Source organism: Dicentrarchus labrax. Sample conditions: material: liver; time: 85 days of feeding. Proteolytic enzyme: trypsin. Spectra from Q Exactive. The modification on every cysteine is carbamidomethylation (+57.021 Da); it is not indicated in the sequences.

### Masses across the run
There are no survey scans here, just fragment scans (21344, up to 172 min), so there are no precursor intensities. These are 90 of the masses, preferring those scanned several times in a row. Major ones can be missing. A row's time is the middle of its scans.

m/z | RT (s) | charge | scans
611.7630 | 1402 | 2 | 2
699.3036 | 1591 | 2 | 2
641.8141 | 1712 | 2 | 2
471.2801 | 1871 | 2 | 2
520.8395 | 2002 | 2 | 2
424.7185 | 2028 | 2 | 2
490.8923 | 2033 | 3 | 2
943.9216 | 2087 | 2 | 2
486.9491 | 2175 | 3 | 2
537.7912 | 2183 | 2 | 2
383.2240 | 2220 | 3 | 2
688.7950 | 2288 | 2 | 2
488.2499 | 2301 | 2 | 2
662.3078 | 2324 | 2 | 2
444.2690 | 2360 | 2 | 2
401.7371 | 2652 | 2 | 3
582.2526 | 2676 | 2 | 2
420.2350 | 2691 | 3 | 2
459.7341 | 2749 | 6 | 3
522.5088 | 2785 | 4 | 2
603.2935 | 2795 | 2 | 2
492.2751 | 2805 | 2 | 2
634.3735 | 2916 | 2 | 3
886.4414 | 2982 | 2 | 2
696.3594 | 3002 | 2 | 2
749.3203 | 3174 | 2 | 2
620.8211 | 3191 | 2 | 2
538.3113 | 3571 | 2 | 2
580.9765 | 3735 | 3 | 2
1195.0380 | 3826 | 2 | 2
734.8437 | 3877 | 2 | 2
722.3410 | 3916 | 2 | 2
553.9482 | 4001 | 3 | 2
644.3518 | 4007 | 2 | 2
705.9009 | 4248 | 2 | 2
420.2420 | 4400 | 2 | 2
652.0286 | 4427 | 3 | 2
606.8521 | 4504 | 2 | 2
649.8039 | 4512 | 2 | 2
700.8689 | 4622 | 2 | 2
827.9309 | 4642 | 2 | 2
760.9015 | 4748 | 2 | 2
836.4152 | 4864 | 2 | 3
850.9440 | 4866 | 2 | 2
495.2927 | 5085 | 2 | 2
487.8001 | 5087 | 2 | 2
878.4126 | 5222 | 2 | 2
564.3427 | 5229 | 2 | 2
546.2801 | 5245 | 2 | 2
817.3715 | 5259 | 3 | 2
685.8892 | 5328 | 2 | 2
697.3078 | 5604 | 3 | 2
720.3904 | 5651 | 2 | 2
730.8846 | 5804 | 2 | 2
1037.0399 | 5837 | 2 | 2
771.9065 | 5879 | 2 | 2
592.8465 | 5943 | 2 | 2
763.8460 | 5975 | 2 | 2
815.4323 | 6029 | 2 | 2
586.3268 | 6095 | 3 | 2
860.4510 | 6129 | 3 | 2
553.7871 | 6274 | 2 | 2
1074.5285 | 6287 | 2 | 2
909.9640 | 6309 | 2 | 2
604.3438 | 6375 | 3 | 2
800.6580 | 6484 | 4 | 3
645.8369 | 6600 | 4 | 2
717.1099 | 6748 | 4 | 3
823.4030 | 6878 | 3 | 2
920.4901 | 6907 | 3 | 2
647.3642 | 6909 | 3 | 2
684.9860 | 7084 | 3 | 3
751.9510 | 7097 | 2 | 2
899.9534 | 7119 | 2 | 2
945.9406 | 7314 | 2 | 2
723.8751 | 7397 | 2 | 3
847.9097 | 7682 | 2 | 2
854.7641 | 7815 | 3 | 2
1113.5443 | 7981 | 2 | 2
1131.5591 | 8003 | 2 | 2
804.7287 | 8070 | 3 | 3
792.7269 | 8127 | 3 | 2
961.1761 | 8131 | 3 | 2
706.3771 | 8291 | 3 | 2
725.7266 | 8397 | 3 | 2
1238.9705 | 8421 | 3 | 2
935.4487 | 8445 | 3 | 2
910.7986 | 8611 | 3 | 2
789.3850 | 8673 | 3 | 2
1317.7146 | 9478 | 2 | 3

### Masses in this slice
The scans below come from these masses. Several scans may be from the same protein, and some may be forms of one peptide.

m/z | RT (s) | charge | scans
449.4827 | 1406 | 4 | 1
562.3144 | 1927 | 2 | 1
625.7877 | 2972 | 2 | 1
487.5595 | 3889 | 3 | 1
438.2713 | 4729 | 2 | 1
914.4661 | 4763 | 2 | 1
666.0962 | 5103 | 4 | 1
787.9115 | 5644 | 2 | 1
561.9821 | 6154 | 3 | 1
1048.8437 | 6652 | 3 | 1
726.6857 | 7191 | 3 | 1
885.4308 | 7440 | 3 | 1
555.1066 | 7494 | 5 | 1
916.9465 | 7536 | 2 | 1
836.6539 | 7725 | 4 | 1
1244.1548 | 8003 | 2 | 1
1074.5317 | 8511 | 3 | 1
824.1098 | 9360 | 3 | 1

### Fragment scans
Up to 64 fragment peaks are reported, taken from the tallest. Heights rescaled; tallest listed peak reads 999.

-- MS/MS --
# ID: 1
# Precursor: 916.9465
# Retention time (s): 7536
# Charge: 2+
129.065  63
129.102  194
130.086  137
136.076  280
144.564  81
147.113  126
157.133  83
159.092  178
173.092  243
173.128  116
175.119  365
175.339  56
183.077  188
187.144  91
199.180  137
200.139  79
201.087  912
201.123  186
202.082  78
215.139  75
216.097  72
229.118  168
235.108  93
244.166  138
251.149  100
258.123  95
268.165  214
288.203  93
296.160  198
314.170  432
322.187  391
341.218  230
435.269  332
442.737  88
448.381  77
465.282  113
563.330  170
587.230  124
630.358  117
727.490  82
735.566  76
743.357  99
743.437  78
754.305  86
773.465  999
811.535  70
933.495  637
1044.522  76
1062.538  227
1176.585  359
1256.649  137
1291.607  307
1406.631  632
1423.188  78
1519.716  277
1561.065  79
Peptide: EAILDDNECPLQIFR (0.99)
Assignments:
773.465,y6
201.087,b2
933.495,y7
1406.631,y11
314.170,b3
322.187,y2
175.119,y1
1176.585,y9
435.269,y3
1291.607,y10
1519.716,y12
173.092,a2
1062.538,y8
296.160,b3-H2O
183.077,b2-H2O
201.123,int(LD-CO)
563.330,y4
229.118,int(LD)
1044.522,y8-H2O

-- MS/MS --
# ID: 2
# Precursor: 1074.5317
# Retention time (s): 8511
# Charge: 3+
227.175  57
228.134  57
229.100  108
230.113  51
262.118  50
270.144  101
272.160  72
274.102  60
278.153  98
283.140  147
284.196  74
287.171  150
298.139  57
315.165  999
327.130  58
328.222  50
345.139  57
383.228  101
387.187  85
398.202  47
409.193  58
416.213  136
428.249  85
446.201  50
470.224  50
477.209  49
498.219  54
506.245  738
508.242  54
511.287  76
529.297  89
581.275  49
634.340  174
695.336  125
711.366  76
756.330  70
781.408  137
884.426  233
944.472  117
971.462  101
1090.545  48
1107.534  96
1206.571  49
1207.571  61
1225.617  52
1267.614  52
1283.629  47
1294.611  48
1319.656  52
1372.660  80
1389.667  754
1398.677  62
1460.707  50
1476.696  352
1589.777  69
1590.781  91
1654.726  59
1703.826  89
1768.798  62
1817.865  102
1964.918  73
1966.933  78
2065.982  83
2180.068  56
Peptide: SNLLTQDTGLLTFNNLSPGQYYFKPMMK (0.90)
Assignments:
315.165,b3
1389.667,y11
506.245,y4
1476.696,y12
634.340,y5
287.171,a3
283.140,int(PGQ)
781.408,y6
695.336,y11++
944.472,y7
229.100,int(PM)
1817.865,y15
278.153,y2
1107.534,y8
1590.781,y13 iso1
529.297,b5
1703.826,y14
387.187,int(DTGL)
428.249,b4
2065.982,y17
511.287,b5-H2O
284.196,int(GLL)
1964.918,y16
272.160,int(TGL)
756.330,int(PGQYYF)
1589.777,y13
274.102,int(DTG)
409.193,y3
327.130,int(TQD-H2O)
228.134,int(NL)
227.175,int(LL)
298.139,b3-NH3
345.139,int(TQD)
1225.617,y21++
230.113,int(TQ)
446.201,int(PGQY)
262.118,int(FN)
328.222,int(LLT)
477.209,int(TFNN)

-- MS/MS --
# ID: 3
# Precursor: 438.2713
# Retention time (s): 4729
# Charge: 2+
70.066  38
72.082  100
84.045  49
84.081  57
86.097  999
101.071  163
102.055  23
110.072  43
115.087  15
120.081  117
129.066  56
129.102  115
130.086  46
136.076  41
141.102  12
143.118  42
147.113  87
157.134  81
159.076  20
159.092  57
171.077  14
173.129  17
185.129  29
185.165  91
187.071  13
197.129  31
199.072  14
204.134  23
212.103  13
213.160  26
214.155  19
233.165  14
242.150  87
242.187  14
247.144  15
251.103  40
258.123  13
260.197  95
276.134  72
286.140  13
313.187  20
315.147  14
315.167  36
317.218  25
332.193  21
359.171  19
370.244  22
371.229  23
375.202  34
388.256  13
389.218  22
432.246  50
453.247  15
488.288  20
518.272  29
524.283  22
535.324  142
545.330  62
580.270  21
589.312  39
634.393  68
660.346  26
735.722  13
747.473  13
Peptide: GALVFQLK (0.99)
Assignments:
86.097,immonium L/I
101.071,a2
535.324,y4
120.081,immonium F
129.102,y1-H2O
72.082,immonium V
260.197,y2
185.165,int(LV-CO)
242.150,b3
147.113,y1
157.134,int(AL-CO)
276.134,int(FQ)
634.393,y5
84.081,immonium K-NH3
129.066,b2
84.045,immonium Q-NH3
130.086,y1-NH3
375.202,int(VFQ)
185.129,int(AL)
213.160,int(LV)
371.229,y3-NH3
370.244,y3-H2O
389.218,int(FQL)
488.288,b5
214.155,a3
247.144,int(VF)
242.187,y2-H2O
747.473,y6
388.256,y3

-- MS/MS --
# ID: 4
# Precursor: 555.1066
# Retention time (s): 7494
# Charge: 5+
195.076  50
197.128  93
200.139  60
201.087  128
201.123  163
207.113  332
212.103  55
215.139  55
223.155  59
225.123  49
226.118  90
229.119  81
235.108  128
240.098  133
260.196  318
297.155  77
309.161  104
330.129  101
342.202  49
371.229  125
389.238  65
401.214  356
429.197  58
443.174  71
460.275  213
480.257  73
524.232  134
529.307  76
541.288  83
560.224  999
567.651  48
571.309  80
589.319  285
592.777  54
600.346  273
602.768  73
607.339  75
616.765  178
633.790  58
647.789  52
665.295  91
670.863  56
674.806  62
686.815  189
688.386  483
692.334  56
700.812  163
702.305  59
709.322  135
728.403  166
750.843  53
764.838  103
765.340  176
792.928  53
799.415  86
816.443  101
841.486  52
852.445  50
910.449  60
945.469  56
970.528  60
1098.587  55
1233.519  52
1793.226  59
Peptide: QQQLHIVDLLDKEIQELQAKPER (0.90)
Assignments:
401.214,y3
600.346,y5
728.403,y6
240.098,b2-NH3
309.161,b5-H2O++
541.288,y9-NH3++
529.307,y4
480.257,b4-H2O
970.528,y8
945.469,b8-NH3
670.863,y11++
1098.587,y9
841.486,y7

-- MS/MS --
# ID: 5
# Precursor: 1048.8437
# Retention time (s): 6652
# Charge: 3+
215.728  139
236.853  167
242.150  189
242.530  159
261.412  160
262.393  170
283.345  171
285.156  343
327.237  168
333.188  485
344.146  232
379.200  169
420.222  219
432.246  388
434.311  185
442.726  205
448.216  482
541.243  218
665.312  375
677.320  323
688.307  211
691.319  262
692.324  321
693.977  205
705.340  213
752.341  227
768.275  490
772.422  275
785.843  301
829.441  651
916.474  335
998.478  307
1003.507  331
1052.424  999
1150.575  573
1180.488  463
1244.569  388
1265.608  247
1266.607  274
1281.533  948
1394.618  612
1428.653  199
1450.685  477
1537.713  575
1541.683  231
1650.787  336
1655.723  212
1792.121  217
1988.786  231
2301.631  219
Peptide: VANYCSGHLLEHILSGGADFSSGPGSVEGVK (0.90)
Assignments:
829.441,y9
1537.713,y17
1150.575,y12
448.216,b4
1450.685,y16
1244.569,b11
432.246,y4
285.156,b3
1650.787,y18
916.474,y10
1003.507,y11
772.422,y8
1266.607,y13 iso1
691.319,b12++
1265.608,y13
420.222,a4

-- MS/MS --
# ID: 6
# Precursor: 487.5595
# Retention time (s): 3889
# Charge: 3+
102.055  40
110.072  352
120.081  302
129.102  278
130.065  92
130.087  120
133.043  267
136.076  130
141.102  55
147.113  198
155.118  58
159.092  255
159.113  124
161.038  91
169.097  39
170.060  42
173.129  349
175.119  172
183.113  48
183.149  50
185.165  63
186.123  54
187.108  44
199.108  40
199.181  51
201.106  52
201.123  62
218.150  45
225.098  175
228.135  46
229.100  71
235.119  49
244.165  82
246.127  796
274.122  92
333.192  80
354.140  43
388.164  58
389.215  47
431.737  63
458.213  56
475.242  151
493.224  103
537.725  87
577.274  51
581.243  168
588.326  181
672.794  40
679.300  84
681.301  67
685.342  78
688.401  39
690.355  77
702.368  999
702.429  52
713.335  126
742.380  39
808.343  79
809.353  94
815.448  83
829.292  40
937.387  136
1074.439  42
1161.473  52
Peptide: VSISHEEWCWK (0.99)
Assignments:
110.072,immonium H
129.102,y1-H2O
133.043,immonium C(cam)
159.092,immonium W
147.113,y1
581.243,y8++
937.387,y6
159.113,a2
130.087,y1-NH3
493.224,y3
537.725,y7++
679.300,y4
333.192,y2
808.343,y5
681.301,y10++
1161.473,y8
187.108,b2
354.140,int(SHE)
1074.439,y7
672.794,y10-NH3++
102.055,immonium E
169.097,b2-H2O

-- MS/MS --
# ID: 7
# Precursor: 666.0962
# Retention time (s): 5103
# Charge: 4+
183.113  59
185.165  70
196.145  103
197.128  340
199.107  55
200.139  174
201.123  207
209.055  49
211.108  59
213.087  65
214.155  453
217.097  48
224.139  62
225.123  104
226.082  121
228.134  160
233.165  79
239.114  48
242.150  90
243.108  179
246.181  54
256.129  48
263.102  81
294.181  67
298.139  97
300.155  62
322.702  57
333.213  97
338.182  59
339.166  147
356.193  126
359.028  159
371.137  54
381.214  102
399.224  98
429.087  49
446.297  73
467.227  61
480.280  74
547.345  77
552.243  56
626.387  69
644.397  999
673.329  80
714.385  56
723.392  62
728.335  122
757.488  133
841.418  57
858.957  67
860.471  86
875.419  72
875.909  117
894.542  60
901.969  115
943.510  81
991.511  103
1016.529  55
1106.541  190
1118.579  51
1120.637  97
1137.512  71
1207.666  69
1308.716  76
Peptide: QINQFDLSGNVHTSPEHLPTLSVK (0.99)
Assignments:
644.397,y6
214.155,a2
201.123,int(LS)
243.108,int(NQ)
200.139,int(IN-CO)
228.134,int(IN)
339.166,b3-NH3
757.488,y7
356.193,b3
728.335,b6-H2O
875.909,b16-NH3++
901.969,y17++
225.123,b2-NH3
399.224,int(PTLS)
333.213,y3
1120.637,y10
242.150,b2
263.102,int(FD)
673.329,b18+++
547.345,y5
1308.716,y12
446.297,y4
875.419,b16-H2O++
1207.666,y11
626.387,y6-H2O
723.392,y13++
224.139,b2-H2O
467.227,b4-NH3
894.542,y8
183.113,int(LS-H2O)
338.182,b3-H2O
322.702,y6++
841.418,b7-H2O
714.385,y13-H2O++
199.107,int(PT)
246.181,y2
239.114,int(HT)

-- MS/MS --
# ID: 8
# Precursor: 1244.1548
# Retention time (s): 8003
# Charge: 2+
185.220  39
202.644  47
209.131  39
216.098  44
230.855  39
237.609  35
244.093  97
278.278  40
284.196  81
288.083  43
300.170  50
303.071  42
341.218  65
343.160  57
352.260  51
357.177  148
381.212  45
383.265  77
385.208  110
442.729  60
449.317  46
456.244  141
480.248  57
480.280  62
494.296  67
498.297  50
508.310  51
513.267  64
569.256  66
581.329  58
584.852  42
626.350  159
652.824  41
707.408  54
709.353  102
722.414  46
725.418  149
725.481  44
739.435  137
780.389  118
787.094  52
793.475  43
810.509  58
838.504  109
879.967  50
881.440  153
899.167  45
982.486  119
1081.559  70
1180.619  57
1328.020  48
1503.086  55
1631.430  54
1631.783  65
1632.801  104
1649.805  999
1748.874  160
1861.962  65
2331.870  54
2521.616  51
Peptide: IGLVDQLVPEDQVVTTATQTMTK (0.99)
Assignments:
1649.805,y15
1748.874,y16
626.350,b6
881.440,y8
357.177,int(DQL)
456.244,int(LVDQ)
739.435,b7
982.486,y9
780.389,y7
385.208,int(GLVD)
838.504,b8
709.353,y6
244.093,int(DQ)
284.196,b3
383.265,b4
1081.559,y10
569.256,int(PEDQV)
1631.783,y15-H2O
341.218,int(QLV)
1861.962,y17
480.280,b5-H2O
810.509,a8
480.248,y4
1180.619,y11
343.160,int(VDQ)
498.297,b5
722.414,b7-NH3
216.098,int(DQ-CO)

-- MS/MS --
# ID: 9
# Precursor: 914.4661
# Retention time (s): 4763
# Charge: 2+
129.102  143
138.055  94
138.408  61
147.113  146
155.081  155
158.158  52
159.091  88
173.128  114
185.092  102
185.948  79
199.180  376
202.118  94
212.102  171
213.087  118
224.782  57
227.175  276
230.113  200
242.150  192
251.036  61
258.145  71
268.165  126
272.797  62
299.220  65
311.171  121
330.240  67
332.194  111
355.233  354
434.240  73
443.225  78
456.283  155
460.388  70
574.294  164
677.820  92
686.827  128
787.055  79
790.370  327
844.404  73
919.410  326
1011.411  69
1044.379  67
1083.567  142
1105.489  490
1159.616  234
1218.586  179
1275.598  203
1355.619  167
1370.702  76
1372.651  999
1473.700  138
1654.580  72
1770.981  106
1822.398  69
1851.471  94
Peptide: ILQTPGLWESENQGQK (0.99)
Assignments:
1372.651,y12
1105.489,y9
199.180,a2
355.233,b3
790.370,y7
919.410,y8
227.175,b2
1275.598,y11
230.113,int(QT)
242.150,int(LQ)
1218.586,y10
212.102,int(QT-H2O)
1355.619,y12-NH3
574.294,y5
456.283,b4
155.081,int(PG)
147.113,y1
129.102,y1-H2O
1473.700,y13
686.827,y12++
268.165,int(PGL)
332.194,y3
202.118,int(QT-CO)
677.820,y12-H2O++
159.091,immonium W
443.225,y4-NH3
258.145,y2-NH3

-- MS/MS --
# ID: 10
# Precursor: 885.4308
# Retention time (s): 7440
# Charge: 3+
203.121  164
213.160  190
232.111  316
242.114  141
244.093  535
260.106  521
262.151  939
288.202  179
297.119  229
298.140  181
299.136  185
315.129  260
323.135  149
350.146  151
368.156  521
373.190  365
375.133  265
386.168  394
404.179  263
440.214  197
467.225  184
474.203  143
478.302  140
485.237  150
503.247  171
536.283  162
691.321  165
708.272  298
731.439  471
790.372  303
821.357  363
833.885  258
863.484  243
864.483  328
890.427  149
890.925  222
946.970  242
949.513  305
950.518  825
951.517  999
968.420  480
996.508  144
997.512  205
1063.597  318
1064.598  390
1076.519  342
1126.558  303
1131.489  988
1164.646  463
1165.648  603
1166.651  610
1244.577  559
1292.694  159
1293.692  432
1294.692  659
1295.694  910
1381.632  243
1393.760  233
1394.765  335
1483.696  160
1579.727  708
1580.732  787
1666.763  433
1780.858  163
Peptide: SGSTAVCVLLSPTHLYFINCGDSR (0.99)
Assignments:
1131.489,y9
262.151,y2
1580.732,y13 iso1
1579.727,y13
1244.577,y10
968.420,y8
1666.763,y14
386.168,b5-H2O
373.190,int(CVL)
821.357,y7
1076.519,y18++
790.372,y13++
708.272,y6
404.179,b5
315.129,b4-H2O
833.885,y14++
1381.632,y11
946.970,y16++
890.925,y15++ iso1
503.247,b6
691.321,y11++
485.237,b6-H2O
890.427,y15++
996.508,y17++

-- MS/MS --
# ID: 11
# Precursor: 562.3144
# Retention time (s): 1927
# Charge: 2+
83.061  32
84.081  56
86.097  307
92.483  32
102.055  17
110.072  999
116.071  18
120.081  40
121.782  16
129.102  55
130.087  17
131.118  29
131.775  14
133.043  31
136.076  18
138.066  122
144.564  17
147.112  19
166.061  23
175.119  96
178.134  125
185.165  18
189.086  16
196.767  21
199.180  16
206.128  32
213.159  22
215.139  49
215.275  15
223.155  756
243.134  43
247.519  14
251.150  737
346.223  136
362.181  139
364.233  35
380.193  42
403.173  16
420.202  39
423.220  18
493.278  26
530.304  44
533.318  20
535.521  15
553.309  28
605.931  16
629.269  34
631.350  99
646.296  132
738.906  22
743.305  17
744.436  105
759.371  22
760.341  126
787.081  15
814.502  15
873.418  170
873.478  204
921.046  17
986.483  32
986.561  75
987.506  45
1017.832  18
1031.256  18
Peptide: HLEITGGQIR (0.99)
Assignments:
110.072,immonium H
223.155,a2
251.150,b2
86.097,immonium L/I
873.478,y8
362.181,b3-H2O
744.436,y7
631.350,y6
175.119,y1
986.561,y9
215.139,int(IT)
530.304,y5
243.134,int(LE)
380.193,b3
553.309,parent-H2O++
493.278,b4
102.055,immonium E

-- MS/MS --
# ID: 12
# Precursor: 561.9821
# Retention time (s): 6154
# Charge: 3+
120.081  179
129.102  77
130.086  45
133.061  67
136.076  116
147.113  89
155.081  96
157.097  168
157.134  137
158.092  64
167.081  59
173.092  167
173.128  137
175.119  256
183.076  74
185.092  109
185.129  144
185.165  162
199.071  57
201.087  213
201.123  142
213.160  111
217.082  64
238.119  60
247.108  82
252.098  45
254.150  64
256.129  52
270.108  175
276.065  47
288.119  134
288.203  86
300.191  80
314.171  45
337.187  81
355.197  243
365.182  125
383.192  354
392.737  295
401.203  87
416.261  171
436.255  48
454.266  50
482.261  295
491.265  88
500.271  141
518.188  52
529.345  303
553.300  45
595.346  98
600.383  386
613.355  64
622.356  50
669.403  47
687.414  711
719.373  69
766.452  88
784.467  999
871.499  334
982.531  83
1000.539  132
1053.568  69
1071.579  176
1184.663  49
Peptide: EASLVIAESPSALQLR (0.99)
Assignments:
784.467,y7
687.414,y6
600.383,y5
383.192,b4-H2O
871.499,y8
529.345,y4
482.261,b5-H2O
392.737,y7++
175.119,y1
201.087,b2
1071.579,y10
270.108,b3-H2O
416.261,y3
157.097,int(SP-CO)
173.092,a2
185.165,int(LV-CO)
185.129,int(IA)
201.123,int(SL)
500.271,b5
173.128,int(SL-CO)
157.134,int(IA-CO)
288.119,b3
1000.539,y9
213.160,int(LV)
185.092,int(SP)
595.346,b6-H2O
766.452,y7-H2O
401.203,b4
288.203,y2
982.531,y9-H2O
300.191,int(SLV)
183.076,b2-H2O
1053.568,y10-H2O
158.092,y1-NH3
613.355,b6
217.082,int(ES)
238.119,int(PSA-H2O)
167.081,int(SP-H2O)
199.071,int(ES-H2O)
256.129,int(PSA)
1184.663,y11
436.255,y8++
669.403,y6-H2O
314.171,int(IAE)

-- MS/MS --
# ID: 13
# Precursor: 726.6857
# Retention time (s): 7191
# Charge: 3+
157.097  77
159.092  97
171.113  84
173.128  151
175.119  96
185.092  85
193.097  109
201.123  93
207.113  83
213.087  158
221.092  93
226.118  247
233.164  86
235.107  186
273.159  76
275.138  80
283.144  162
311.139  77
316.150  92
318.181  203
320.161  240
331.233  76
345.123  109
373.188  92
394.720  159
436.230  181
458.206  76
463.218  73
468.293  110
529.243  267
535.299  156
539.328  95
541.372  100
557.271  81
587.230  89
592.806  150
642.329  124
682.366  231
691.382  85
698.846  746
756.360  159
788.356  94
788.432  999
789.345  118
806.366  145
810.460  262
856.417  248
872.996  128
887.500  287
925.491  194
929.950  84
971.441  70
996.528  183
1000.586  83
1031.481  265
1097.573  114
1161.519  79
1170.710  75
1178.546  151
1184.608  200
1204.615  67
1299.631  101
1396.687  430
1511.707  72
Peptide: VGYFSLDPDSTADKFVFNR (0.99)
Assignments:
698.846,y12++
1396.687,y12
1031.481,y18-NH3++
810.460,y6
856.417,y15++
320.161,b3
682.366,y5
1184.608,y10
925.491,y7
235.107,int(FS)
996.528,y8
436.230,y3
283.144,int(YF-CO)
756.360,y13++
213.087,int(DP)
535.299,y4
173.128,int(SL-CO)
592.806,y10++
1097.573,y9
193.097,int(GY-CO)
1299.631,y11
175.119,y1
221.092,int(GY)
201.123,int(SL)
316.150,int(SLD)
587.230,int(PDSTAD)
185.092,int(DP-CO)
929.950,y16++
207.113,int(FS-CO)
157.097,b2
311.139,int(YF)
463.218,int(FSLD)
1511.707,y13
Probable second peptide in the scan: LGYAGNTEPQFIVPSCIAIK/3 at m/z 726.72, with b2 171.113, y3 331.233, y6 691.382, y7 788.432, b8 806.366, y8 887.500, y9 1000.586, b11 1178.546

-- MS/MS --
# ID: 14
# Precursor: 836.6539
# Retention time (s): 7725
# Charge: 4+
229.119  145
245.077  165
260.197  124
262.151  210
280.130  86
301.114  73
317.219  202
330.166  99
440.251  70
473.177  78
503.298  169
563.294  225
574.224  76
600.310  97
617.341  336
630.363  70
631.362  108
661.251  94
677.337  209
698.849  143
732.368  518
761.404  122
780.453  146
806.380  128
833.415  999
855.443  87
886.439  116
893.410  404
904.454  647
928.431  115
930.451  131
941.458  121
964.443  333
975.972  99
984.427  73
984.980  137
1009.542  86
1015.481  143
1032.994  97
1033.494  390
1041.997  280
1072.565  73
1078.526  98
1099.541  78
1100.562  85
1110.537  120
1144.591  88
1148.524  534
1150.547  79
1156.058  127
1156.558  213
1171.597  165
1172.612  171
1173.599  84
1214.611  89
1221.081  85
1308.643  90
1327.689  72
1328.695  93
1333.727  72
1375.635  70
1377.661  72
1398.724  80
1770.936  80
Peptide: NLSELLSDREGIAHSMQSNLDEATDNWGIK (0.99)
Assignments:
833.415,y7
904.454,y8
1148.524,y10
732.368,y6
1033.494,y9
617.341,y5
964.443,y17-H2O++
1041.997,b19++
1156.558,b21++ iso1
317.219,y3
503.298,y4
245.077,int(DE)
229.119,int(LD)
1015.481,y9-H2O
984.980,b18++
1156.058,b21++
260.197,y2
941.458,b17++
886.439,y8-H2O
330.166,int(LSE)
975.972,b18-H2O++
1032.994,b19-H2O++
600.310,y5-NH3
1328.695,b12 iso1
1214.611,b11
1398.724,b13
473.177,int(DNWG)
1327.689,b12

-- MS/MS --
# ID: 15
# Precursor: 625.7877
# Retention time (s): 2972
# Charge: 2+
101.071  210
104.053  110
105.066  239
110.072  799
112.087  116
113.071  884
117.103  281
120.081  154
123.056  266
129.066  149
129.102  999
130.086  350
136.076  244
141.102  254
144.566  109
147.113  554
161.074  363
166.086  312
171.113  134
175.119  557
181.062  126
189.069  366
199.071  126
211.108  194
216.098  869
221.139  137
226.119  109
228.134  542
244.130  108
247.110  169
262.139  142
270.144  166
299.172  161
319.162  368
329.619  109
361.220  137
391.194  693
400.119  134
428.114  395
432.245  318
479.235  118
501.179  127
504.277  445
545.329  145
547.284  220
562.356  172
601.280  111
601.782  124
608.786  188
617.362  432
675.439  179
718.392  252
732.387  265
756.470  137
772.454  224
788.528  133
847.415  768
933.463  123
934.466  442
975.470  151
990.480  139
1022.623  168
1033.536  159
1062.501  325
Peptide: GMSQDDLISER (0.99)
Assignments:
847.415,y7
391.194,y3
175.119,y1
504.277,y4
617.362,y5
189.069,b2
161.074,a2
1062.501,y9
732.387,y6
101.071,immonium Q
975.470,y8
501.179,b5-H2O
479.235,y8-H2O++
112.087,immonium R-NH3
104.053,immonium M

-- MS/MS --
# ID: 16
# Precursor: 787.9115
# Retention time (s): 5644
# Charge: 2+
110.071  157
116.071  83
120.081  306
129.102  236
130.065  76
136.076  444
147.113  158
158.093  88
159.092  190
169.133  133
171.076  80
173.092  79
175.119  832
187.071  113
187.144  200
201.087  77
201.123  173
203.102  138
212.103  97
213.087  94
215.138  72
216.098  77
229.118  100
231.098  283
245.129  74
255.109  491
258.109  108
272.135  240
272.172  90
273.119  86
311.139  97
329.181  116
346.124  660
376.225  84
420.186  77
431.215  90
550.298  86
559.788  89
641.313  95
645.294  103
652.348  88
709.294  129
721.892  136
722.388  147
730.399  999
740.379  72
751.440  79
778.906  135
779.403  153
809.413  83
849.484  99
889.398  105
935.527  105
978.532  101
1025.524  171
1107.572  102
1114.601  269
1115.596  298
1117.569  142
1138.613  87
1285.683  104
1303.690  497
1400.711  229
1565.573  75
Peptide: DRPVEESLVLFDR (0.99)
Assignments:
730.399,y12++
175.119,y1
346.124,int(EES)
1303.690,y11
255.109,b2-NH3
120.081,immonium F
272.135,b2
1400.711,b12
201.123,int(SL)
1025.524,b9
779.403,parent-NH3++
722.388,y12-NH3++ iso1
721.892,y12-NH3++
778.906,parent-H2O++
1285.683,b11
1107.572,y9
978.532,y8
229.118,int(VE)
849.484,y7
652.348,y11++
158.093,y1-NH3
1138.613,b10
550.298,y4
273.119,y2-NH3
420.186,y3-NH3

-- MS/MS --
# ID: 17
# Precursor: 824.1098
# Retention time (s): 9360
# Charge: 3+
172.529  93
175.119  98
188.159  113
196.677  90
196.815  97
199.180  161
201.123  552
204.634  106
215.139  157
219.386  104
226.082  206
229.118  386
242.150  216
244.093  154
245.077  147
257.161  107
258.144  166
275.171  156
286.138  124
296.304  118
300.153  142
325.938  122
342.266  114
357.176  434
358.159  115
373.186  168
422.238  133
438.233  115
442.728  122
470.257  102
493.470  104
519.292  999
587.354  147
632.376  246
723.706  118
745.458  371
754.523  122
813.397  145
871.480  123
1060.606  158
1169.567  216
Peptide: DIAGLDEVINELQDTVILPFQK (0.99)
Assignments:
519.292,y4
201.123,a2
357.176,b4
229.118,b2
745.458,y6
632.376,y5
242.150,int(LQ)
1169.567,b11
226.082,int(NE-H2O)
373.186,int(PFQ)
258.144,y2-NH3
1060.606,y9
275.171,y2
244.093,int(NE)
245.077,int(DE)
813.397,b8
300.153,b3
422.238,y3
286.138,int(GLD)
358.159,int(LDE)
257.161,y2-H2O
470.257,b5

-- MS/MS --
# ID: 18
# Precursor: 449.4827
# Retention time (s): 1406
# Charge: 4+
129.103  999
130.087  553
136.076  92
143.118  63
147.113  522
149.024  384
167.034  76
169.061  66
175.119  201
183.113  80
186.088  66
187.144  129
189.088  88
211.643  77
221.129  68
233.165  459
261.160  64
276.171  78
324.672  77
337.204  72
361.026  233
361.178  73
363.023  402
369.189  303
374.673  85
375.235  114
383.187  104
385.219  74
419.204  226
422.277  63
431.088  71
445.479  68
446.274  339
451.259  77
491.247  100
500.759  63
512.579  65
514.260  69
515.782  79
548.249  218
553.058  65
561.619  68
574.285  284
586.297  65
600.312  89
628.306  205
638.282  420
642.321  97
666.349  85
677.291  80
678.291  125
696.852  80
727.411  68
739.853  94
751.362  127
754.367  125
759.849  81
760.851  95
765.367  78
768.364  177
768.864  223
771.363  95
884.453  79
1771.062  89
Peptide: IDRENHELDRAEGLK (0.99)
Assignments:
129.103,y1-H2O
130.087,y1-NH3
147.113,y1
768.864,b13++ iso1
628.306,b5
768.364,b13++
383.187,b6++
739.853,b12++
600.312,a5
374.673,b6-NH3++
759.849,b13-NH3++
696.852,y12-H2O++
515.782,y9++
765.367,b6
451.259,y8++
385.219,b3
337.204,y6++
514.260,b4
512.579,b13+++

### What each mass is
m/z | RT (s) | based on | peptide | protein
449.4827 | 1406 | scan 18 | IDRENHELDRAEGLK | RAB18
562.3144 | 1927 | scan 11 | HLEITGGQIR | Glutamine--tRNA ligase (A0A8C4GPJ8)
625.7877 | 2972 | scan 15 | GMSQDDLISER | stoml3b
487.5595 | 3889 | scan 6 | VSISHEEWCWK | nomo
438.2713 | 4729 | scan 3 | GALVFQLK | Afadin (A0A8P4K7A2)
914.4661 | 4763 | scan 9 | ILQTPGLWESENQGQK | a variant or close relative of RAB18
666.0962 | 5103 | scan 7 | QINQFDLSGNVHTSPEHLPTLSVK | nomo
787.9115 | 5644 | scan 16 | DRPVEESLVLFDR | Glutamine--tRNA ligase (A0A8C4GPJ8)
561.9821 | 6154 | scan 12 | EASLVIAESPSALQLR | stoml3b
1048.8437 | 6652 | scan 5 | VANYCSGHLLEHILSGGADFSSGPGSVEGVK | ppm1bb
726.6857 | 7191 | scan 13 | VGYFSLDPDSTADKFVFNR | Glutamine--tRNA ligase (A0A8C4GPJ8)
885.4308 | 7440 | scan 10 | SGSTAVCVLLSPTHLYFINCGDSR | ppm1bb
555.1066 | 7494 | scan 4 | QQQLHIVDLLDKEIQELQAKPER | Afadin (A0A8P4K7A2)
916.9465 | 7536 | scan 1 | EAILDDNECPLQIFR | Afadin (A0A8P4K7A2)
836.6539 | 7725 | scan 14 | NLSELLSDREGIAHSMQSNLDEATDNWGIK | stoml3b
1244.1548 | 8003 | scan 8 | IGLVDQLVPEDQVVTTATQTMTK | eci1
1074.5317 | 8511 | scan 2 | SNLLTQDTGLLTFNNLSPGQYYFKPMMK | nomo
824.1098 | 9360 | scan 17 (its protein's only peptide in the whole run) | DIAGLDEVINELQDTVILPFQK | Outer mitochondrial transmembrane helix translocase (A0A8C4NS35) (rests on one peptide)

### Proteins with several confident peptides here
- Scans 1, 3 and 4: 3 peptides of Afadin (A0A8P4K7A2). These scans cover residues 304-318, 325-332 and 1544-1566 of its 1968 residues.
- Scans 2, 6 and 7: 3 peptides of Nodal modulator 1 (nomo, A0A8C4IBJ2). These scans cover residues 555-565, 903-930 and 1052-1075 of its 1221 residues.
- Scans 5 and 10: 2 peptides of Protein phosphatase 1B (ppm1bb, A0A8C4IED2). These scans cover residues 67-97 and 124-147 of its 484 residues.
- Scans 9 and 18: 2 peptides of small monomeric GTPase (RAB18, E6ZI64) or of its close relatives.
- Scans 11, 13 and 16: 3 peptides of Glutamine--tRNA ligase (A0A8C4GPJ8). These scans cover residues 258-267, 379-391 and 750-768 of its 779 residues.
- Scans 12, 14 and 15: 3 peptides of Stomatin (EPB72)-like 3b (stoml3b, A0A8C4H4Y3). These scans cover residues 14-24, 160-189 and 237-252 of its 283 residues.